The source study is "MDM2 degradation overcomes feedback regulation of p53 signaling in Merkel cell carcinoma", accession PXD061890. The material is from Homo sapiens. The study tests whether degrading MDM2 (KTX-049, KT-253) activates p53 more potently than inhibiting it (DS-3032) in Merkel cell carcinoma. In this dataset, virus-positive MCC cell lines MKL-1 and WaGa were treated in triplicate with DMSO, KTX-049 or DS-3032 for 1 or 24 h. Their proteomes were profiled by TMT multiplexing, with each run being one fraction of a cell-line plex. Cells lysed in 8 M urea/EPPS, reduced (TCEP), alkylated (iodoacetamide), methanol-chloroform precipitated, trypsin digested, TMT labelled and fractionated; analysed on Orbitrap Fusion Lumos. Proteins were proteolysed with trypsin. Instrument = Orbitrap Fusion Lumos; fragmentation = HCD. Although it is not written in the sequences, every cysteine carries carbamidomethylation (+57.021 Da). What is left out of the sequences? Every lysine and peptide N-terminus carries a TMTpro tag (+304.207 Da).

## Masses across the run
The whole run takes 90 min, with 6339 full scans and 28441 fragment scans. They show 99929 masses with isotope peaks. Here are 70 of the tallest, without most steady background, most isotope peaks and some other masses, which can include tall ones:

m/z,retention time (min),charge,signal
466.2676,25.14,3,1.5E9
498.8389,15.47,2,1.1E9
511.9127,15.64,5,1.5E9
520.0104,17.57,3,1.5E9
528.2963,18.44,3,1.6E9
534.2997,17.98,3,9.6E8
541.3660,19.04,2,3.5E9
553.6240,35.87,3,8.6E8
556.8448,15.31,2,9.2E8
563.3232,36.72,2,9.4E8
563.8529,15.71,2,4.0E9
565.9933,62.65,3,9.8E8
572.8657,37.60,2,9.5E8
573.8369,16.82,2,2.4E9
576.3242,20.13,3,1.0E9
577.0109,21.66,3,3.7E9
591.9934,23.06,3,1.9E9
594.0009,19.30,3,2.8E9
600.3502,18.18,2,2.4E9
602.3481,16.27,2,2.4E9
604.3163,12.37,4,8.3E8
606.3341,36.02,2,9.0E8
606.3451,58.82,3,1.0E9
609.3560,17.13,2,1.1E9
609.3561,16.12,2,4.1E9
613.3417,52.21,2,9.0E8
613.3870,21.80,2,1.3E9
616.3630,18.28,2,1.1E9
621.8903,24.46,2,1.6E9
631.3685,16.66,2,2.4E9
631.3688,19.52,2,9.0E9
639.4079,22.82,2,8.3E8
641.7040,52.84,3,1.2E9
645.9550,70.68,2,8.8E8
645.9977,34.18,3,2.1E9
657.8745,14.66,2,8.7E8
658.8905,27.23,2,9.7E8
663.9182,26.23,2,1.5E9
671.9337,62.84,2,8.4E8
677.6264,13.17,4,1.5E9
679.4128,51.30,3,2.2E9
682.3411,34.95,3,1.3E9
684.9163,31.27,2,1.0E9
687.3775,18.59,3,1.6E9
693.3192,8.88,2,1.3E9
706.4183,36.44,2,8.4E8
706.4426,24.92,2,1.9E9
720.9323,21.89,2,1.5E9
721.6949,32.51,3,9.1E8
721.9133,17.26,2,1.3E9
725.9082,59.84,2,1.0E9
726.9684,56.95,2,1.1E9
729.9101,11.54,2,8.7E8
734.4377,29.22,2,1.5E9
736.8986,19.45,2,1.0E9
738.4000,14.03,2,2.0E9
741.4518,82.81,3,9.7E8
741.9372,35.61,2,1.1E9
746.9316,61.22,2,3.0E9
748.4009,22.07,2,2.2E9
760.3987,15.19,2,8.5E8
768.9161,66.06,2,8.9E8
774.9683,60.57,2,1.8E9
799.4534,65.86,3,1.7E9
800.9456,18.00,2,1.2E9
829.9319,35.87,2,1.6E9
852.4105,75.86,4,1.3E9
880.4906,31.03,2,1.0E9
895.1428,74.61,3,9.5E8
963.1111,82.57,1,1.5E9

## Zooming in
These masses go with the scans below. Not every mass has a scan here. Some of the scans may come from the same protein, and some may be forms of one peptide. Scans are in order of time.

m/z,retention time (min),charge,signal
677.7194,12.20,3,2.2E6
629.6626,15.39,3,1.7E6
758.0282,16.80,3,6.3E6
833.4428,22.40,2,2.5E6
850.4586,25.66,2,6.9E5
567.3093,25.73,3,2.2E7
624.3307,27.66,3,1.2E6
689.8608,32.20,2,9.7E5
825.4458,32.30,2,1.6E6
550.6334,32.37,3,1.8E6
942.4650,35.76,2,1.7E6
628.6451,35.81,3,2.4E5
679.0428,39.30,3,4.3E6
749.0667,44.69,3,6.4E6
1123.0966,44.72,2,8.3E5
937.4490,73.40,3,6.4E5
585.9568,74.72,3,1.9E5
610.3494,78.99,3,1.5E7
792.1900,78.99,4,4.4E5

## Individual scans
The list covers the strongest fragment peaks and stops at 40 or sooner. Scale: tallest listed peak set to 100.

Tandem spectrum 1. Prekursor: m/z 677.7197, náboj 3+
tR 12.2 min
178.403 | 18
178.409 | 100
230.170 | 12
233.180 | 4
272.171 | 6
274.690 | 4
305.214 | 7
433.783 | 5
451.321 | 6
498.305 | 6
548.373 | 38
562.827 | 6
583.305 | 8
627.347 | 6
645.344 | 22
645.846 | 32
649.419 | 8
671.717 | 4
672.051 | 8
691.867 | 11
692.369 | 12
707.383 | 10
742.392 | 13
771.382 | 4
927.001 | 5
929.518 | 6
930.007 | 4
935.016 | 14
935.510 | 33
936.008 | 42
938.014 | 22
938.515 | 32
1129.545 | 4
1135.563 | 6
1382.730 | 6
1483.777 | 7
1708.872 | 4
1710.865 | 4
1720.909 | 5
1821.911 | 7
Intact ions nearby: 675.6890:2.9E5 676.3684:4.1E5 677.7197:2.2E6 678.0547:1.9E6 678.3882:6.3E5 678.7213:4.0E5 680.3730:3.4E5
Putative IDs:
#1 KEEEEETPK | 0.99
Source protein: a variant or close relative of DNA ligase 1 (LIG1, P18858)
Identified fragments:
274.690  y_2++
305.214  intact tag
433.783  b_2++
451.321  y_1
498.305  b_3++
548.373  y_2
562.827  b_4++
583.305  y_7++
627.347  b_5++
649.419  y_3
671.717  precursor-H2O+++
672.051  precursor-H2O+++ isotope
691.867  b_6++
692.369  b_6++ isotope
742.392  b_7++
1382.730  b_6
1483.777  b_7

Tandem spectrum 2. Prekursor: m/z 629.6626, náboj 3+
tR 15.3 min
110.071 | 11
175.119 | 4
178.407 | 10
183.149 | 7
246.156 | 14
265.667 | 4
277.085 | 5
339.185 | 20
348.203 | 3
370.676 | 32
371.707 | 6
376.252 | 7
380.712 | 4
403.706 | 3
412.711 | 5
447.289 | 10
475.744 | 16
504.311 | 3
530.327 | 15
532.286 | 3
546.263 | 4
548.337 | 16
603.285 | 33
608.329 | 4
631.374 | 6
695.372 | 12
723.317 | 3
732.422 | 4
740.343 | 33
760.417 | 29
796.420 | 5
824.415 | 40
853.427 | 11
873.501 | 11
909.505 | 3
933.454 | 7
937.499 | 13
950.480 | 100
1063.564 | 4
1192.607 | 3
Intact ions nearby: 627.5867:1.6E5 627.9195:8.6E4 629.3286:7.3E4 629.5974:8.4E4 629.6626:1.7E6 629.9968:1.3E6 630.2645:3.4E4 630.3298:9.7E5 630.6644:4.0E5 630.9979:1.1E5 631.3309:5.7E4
Putative IDs:
#1 AATM(ox)EIPIHGNGEAR | 0.99
Source protein: Arfaptin-2 (ARFIP2, P53365)
Identified fragments:
110.071  imm(H)
175.119  y_1
246.156  y_2
277.085  int(M(ox)E)
348.203  int(PIH)
370.676  y_7++
376.252  b_1
447.289  b_2
475.744  y_9++
530.327  b_3-H2O
532.286  y_10++
546.263  y_5
548.337  b_3
603.285  y_6
608.329  precursor-CH4SO+++
631.374  b_4-CH4SO
695.372  b_4
723.317  y_7-NH3
740.343  y_7
760.417  b_5-CH4SO
796.420  a_5
824.415  b_5
853.427  y_8
873.501  b_6-CH4SO
909.505  a_6
933.454  y_9-NH3
937.499  b_6
950.480  y_9
1063.564  y_10
1192.607  y_11

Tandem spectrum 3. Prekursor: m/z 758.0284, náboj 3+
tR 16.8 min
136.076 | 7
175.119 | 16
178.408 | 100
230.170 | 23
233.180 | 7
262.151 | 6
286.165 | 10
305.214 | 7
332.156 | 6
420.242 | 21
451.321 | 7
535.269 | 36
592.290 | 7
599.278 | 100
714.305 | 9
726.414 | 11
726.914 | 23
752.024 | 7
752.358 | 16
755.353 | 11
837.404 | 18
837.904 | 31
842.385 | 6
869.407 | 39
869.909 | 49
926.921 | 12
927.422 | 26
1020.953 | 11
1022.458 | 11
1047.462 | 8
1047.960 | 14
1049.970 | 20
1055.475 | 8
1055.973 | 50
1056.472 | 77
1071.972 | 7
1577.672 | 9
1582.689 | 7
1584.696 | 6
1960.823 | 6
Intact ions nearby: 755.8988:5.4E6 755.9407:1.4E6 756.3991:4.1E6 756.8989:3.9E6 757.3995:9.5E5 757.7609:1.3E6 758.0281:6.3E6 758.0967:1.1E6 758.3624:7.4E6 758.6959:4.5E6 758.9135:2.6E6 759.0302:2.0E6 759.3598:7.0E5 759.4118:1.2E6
Putative IDs: not identified

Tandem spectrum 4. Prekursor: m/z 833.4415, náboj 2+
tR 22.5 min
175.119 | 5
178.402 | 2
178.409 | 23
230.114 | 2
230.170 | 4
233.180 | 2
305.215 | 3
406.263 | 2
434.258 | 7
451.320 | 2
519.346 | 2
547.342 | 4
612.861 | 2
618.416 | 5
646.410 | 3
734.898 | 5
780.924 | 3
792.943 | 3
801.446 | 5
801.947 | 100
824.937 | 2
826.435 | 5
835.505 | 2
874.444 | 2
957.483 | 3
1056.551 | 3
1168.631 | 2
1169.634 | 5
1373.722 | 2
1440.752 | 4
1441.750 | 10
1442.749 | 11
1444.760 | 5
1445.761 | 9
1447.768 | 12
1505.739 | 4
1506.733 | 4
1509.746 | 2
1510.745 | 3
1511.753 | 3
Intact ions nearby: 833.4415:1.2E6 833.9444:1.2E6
Putative IDs:
#1 EIVM(ox)VTQGPSER | 0.90
Source protein: Liprin-beta-2 (PPFIBP2, Q8ND30)
Identified fragments:
175.119  y_1
305.215  intact tag
406.263  a_1
434.258  b_1
519.346  a_2
547.342  b_2
618.416  a_3
646.410  b_3
801.446  precursor-CH4SO++
824.937  precursor-NH3++
1168.631  y_11-CH4SO

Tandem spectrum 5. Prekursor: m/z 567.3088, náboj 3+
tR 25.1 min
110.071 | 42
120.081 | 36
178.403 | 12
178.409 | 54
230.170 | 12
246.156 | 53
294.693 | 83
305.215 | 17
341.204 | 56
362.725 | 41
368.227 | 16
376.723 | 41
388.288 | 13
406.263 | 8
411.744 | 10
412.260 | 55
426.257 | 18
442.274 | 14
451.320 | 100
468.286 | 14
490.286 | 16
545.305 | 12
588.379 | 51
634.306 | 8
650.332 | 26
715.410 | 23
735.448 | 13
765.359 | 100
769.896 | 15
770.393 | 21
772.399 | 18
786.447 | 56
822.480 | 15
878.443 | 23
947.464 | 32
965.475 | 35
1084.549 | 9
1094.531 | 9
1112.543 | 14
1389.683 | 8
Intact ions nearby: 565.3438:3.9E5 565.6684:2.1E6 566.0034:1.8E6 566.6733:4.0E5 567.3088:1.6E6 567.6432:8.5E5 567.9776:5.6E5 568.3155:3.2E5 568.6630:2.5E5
Putative IDs:
#1 TEDDLSFHK | 0.99
Source protein: Tyrosine-protein kinase Fyn (FYN, P06241)
Identified fragments:
110.071  imm(H)
120.081  imm(F)
294.693  y_2++
305.215  intact tag
368.227  y_3++
406.263  b_1
411.744  y_4++
451.320  y_1
468.286  y_5++
588.379  y_2
650.332  b_3
735.448  y_3
765.359  b_4
822.480  y_4
878.443  b_5
947.464  b_6-H2O
965.475  b_6
1084.549  a_7
1094.531  b_7-H2O
1112.543  b_7

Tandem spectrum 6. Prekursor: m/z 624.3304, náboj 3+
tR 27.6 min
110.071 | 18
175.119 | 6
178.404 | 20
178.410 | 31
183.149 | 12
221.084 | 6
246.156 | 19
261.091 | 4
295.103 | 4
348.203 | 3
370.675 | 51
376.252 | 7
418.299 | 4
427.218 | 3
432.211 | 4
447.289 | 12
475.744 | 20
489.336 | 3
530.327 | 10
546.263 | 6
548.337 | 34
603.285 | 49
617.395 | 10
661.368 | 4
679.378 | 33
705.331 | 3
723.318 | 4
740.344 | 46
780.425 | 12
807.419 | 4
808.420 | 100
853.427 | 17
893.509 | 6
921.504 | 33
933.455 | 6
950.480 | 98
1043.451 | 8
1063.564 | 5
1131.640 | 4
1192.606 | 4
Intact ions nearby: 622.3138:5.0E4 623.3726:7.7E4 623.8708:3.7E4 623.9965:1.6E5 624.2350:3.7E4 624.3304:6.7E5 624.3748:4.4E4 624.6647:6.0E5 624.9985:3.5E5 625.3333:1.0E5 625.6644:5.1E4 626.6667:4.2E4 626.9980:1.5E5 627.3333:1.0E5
Against scan 2, this peptide measures about 16.00 Da lighter. Recurring here: that scan's y_6, y_7, y_7++, y_8, y_9, y_9++, y_10 and y_11. Moved by the same mass: scan 2's b_4 to 679.378, b_5 to 808.420, b_6 to 921.504.
Putative IDs:
#1 AATMEIPIHGNGEAR | 0.99
Source protein: Arfaptin-2 (ARFIP2, P53365)
Identified fragments:
110.071  imm(H)
175.119  y_1
246.156  y_2
261.091  int(ME)
348.203  int(PIH)
370.675  y_7++
376.252  b_1
427.218  y_8++
447.289  b_2
475.744  y_9++
530.327  b_3-H2O
546.263  y_5
548.337  b_3
603.285  y_6
661.368  b_4-H2O
679.378  b_4
723.318  y_7-NH3
740.344  y_7
780.425  a_5
808.420  b_5
853.427  y_8
893.509  a_6
921.504  b_6
933.455  y_9-NH3
950.480  y_9
1063.564  y_10
1131.640  b_8
1192.606  y_11

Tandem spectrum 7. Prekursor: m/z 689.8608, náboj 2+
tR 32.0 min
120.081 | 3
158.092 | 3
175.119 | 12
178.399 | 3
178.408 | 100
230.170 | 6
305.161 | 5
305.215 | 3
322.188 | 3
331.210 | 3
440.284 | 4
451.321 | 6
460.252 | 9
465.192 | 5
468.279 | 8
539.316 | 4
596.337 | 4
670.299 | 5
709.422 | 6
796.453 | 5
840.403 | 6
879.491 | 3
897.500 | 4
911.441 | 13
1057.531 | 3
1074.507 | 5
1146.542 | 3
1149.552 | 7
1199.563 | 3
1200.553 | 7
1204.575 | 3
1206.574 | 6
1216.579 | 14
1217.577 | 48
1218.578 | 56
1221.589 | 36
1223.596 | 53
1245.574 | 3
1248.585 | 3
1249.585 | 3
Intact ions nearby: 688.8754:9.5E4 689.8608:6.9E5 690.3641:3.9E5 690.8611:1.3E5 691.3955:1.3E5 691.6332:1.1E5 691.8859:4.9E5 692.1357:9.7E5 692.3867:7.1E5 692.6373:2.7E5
Putative IDs:
#1 YAGLSTCFR | 0.99
Source protein: Serine--tRNA ligase, cytoplasmic (SARS1, P49591)
Identified fragments:
120.081  imm(F)
158.092  y_1-NH3
175.119  y_1
305.161  y_2-NH3
305.215  intact tag
322.188  y_2
440.284  a_1
465.192  y_3-NH3
468.279  b_1
539.316  b_2
596.337  b_3
670.299  y_5
709.422  b_4
796.453  b_5
840.403  y_7
879.491  b_6-H2O
897.500  b_6
911.441  y_8
1057.531  b_7

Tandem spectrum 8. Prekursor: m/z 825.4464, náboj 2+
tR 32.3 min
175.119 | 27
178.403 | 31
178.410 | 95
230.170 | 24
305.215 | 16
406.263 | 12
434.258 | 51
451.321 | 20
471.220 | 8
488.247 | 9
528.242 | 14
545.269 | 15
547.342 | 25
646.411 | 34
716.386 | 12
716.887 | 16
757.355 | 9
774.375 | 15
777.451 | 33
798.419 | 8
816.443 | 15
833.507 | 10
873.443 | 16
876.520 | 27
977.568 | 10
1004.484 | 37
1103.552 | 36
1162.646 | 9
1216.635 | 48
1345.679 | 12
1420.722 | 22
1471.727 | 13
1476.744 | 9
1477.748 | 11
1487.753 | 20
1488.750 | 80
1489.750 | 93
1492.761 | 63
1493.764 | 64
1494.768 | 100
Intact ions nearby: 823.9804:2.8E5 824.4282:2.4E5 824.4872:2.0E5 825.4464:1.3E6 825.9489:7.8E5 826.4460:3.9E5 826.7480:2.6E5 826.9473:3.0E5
Against scan 4, the neutral mass is about 15.99 Da lighter. Shared peaks include that scan's b_1, b_2, b_3 and y_1.
Putative IDs:
#1 EIVMVTQGPSER | 0.99
Source protein: Liprin-beta-2 (PPFIBP2, Q8ND30)
Identified fragments:
175.119  y_1
305.215  intact tag
406.263  a_1
434.258  b_1
471.220  y_4-NH3
488.247  y_4
528.242  y_5-NH3
545.269  y_5
547.342  b_2
646.411  b_3
757.355  y_7-NH3
774.375  y_7
777.451  b_4
816.443  precursor-H2O++
873.443  y_8
876.520  b_5
977.568  b_6
1004.484  y_9
1103.552  y_10
1162.646  b_8
1216.635  y_11

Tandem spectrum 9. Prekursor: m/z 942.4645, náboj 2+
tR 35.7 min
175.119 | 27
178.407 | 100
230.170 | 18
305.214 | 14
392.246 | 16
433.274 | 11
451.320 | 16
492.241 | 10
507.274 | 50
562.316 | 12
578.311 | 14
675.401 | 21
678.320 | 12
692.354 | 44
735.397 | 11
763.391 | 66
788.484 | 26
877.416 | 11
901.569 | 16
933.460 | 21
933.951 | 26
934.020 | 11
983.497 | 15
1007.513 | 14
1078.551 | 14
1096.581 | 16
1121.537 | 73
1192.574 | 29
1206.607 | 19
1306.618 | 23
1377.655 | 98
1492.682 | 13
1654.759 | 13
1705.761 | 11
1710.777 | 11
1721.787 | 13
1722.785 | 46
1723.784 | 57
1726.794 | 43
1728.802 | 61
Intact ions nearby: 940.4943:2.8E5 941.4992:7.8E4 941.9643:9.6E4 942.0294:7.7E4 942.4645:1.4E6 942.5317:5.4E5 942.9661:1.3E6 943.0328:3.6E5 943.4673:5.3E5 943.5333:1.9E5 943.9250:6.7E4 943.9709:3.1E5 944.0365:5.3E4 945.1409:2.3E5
Putative IDs:
#1 SDANAPFAQWSTER | 0.99
Source protein: Liprin-beta-2 (PPFIBP2, Q8ND30)
Identified fragments:
175.119  y_1
305.214  intact tag
392.246  b_1
492.241  y_4
507.274  b_2
578.311  b_3
678.320  y_5
692.354  b_4
735.397  a_5
763.391  b_5
877.416  y_7
933.460  precursor-H2O++
933.951  precursor-NH3++
1007.513  b_7
1078.551  b_8
1121.537  y_9
1192.574  y_10
1206.607  b_9
1306.618  y_11
1377.655  y_12
1492.682  y_13
Looks chimeric with: QELILSNSEDK, charge 2, m/z 942.53; its peaks: y_1 451.320, b_2 562.316, b_3 675.401, b_4 788.484, b_5 901.569, y_6 983.497, y_7 1096.581

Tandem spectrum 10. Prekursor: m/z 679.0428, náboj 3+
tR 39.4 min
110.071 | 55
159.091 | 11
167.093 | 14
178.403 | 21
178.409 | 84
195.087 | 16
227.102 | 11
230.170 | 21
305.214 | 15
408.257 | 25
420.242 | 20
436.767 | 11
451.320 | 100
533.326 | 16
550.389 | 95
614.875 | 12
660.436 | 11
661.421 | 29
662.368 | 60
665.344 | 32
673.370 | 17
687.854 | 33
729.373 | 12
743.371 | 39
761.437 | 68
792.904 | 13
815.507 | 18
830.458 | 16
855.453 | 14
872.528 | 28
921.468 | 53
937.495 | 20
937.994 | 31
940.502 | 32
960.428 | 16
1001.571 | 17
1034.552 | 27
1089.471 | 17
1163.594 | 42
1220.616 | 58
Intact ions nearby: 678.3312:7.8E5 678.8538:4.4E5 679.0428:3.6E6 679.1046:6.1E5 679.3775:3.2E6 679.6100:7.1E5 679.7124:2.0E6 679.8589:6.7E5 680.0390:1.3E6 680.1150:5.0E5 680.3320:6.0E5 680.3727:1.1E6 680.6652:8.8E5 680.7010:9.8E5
Putative IDs:
#1 DLEVCLEGHQVK | 0.99
Source protein: Liprin-beta-2 (PPFIBP2, Q8ND30)
Identified fragments:
110.071  imm(H)
167.093  int(GH-CO)
195.087  int(GH)
305.214  intact tag
408.257  y_4++
420.242  b_1
436.767  y_5++
451.320  y_1
533.326  b_2
550.389  y_2
660.436  y_3-H2O
661.421  y_3-NH3
662.368  b_3
673.370  precursor-NH3+++
743.371  b_10++
761.437  b_4
792.904  b_11++
815.507  y_4
872.528  y_5
921.468  b_5
1001.571  y_6
1034.552  b_6
1163.594  b_7
1220.616  b_8

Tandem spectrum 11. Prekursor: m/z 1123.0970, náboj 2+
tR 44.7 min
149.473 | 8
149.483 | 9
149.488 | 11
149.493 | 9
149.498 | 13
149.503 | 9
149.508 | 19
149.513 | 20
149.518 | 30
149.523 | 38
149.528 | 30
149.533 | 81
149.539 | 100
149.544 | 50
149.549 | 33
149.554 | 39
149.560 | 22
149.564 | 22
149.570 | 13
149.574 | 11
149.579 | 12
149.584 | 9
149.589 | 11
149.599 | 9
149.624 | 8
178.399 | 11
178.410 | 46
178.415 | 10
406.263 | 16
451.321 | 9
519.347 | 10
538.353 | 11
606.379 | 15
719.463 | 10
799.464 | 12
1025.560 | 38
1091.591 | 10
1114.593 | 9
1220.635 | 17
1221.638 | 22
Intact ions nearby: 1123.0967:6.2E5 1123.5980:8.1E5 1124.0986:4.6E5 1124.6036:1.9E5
Putative IDs:
#1 TLSINEEEPEGGFSK | 0.99
Source protein: Liprin-beta-2 (PPFIBP2, Q8ND30)
Identified fragments:
406.263  b_1
451.321  y_1
519.347  b_2
538.353  y_2
606.379  b_3
719.463  b_4
799.464  y_5
1025.560  y_7
1091.591  b_7
1114.593  precursor-NH3++
1220.635  b_8
1221.638  b_8 isotope

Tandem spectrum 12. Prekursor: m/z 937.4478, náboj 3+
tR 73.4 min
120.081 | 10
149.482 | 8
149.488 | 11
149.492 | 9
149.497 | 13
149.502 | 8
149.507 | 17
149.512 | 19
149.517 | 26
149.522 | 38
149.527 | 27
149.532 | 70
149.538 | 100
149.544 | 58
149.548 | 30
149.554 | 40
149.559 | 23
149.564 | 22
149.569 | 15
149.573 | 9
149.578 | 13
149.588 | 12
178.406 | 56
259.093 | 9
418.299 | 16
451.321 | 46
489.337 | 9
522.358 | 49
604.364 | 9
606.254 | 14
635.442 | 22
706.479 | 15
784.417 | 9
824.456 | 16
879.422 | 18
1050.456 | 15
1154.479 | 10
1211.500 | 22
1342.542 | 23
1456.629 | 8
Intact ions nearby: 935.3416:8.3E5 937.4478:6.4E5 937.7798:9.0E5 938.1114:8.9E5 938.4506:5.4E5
Putative IDs:
#1 LADCDCDGMLDEEEFALAK | 0.99
Source protein: EH domain-containing protein 4 (EHD4, Q9H223)
Identified fragments:
120.081  imm(F)
418.299  b_1
451.321  y_1
489.337  b_2
522.358  y_2
604.364  b_3
635.442  y_3
706.479  y_4
879.422  b_5
1154.479  b_7
1211.500  b_8
1342.542  b_9

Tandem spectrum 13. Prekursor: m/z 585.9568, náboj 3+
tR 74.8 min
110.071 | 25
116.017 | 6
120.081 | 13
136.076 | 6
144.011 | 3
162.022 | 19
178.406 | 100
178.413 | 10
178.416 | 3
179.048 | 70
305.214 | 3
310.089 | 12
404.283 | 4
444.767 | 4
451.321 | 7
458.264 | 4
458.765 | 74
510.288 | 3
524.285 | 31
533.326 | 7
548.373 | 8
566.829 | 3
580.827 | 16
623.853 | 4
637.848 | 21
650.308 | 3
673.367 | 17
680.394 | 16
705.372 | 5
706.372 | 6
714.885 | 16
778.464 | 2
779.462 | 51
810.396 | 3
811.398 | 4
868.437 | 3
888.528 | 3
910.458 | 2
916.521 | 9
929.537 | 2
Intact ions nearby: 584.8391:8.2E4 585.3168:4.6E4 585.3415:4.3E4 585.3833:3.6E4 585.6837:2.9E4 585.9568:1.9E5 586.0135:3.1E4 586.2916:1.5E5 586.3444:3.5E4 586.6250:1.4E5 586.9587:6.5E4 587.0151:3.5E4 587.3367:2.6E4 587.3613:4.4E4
Putative IDs:
#1 VEFVHMLNATMC | 0.99
Source protein: Serine--tRNA ligase, cytoplasmic (SARS1, P49591)
Identified fragments:
110.071  imm(H)
120.081  imm(F)
179.048  y_1
305.214  intact tag
310.089  y_2
404.283  b_1
458.765  b_5++
524.285  b_6++
533.326  b_2
580.827  b_7++
637.848  b_8++
673.367  b_9++
680.394  b_3
714.885  b_10-H2O++
779.462  b_4
888.528  a_5
916.521  b_5

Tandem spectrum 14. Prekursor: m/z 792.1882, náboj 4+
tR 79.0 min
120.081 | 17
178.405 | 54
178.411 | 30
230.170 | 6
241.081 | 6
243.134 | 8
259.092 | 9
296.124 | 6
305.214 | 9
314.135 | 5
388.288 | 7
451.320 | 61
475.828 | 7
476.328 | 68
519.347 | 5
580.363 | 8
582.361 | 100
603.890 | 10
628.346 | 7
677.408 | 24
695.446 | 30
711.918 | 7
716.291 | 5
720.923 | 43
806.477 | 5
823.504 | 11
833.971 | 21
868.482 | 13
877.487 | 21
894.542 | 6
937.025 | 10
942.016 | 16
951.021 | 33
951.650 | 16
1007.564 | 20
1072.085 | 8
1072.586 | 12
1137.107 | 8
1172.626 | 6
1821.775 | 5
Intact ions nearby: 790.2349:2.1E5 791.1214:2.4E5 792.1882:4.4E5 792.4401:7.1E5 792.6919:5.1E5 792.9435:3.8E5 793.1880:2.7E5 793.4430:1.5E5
Putative IDs:
#1 TLKPGTM(ox)SPESFLEEAQIMK | 0.99
Source protein: Tyrosine-protein kinase Fyn (FYN, P06241)
Identified fragments:
120.081  imm(F)
241.081  int(EE-H2O)
243.134  int(LE)
259.092  int(EE)
296.124  int(SPE-H2O)
305.214  intact tag
314.135  int(SPE)
451.320  y_1
476.328  b_3++
519.347  b_2
582.361  y_2
603.890  b_6++
677.408  b_7++
695.446  y_3
711.918  b_8-H2O++
720.923  b_8++
806.477  y_4-NH3
823.504  y_4
833.971  b_10++
868.482  b_11-H2O++
877.487  b_11++
894.542  y_5
942.016  b_12-H2O++
951.021  b_12++
951.650  b_3
1007.564  b_13++
1072.085  b_14++
1072.586  b_14++ isotope

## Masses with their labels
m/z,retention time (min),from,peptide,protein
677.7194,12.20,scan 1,KEEEEETPK,a variant or close relative of LIG1
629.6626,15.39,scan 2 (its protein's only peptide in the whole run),AATM(ox)EIPIHGNGEAR,ARFIP2 (rests on one peptide)
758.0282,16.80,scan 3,not assigned,-
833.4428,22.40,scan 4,EIVM(ox)VTQGPSER,PPFIBP2
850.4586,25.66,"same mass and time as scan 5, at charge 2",TEDDLSFHK,FYN
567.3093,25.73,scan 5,TEDDLSFHK,FYN
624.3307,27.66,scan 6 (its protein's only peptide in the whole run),AATMEIPIHGNGEAR,ARFIP2 (rests on one peptide)
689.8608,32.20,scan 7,YAGLSTCFR,SARS1
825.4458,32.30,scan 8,EIVMVTQGPSER,PPFIBP2
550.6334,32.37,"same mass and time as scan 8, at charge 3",EIVMVTQGPSER,PPFIBP2
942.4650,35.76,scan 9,SDANAPFAQWSTER,PPFIBP2
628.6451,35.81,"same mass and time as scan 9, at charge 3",SDANAPFAQWSTER,PPFIBP2
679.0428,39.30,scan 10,DLEVCLEGHQVK,PPFIBP2
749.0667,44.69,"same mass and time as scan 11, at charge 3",TLSINEEEPEGGFSK,PPFIBP2
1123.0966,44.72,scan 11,TLSINEEEPEGGFSK,PPFIBP2
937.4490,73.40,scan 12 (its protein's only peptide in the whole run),LADCDCDGMLDEEEFALAK,EHD4 (rests on one peptide)
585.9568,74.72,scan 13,VEFVHMLNATMC,SARS1
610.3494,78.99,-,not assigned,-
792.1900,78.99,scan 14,TLKPGTM(ox)SPESFLEEAQIMK,FYN

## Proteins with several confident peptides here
- Scans 4, 8, 9, 10 and 11: 4 peptides of Liprin-beta-2 (PPFIBP2, Q8ND30). These scans cover residues 141-152, 315-341 and 549-562 of its 876 residues.
- Scans 5 and 14: 2 peptides of Tyrosine-protein kinase Fyn (FYN, P06241). These scans cover residues 97-105 and 300-319 of its 537 residues.
- Scans 7 and 13: 2 peptides of Serine--tRNA ligase, cytoplasmic (SARS1, P49591). These scans cover residues 294-302 and 420-431 of its 514 residues.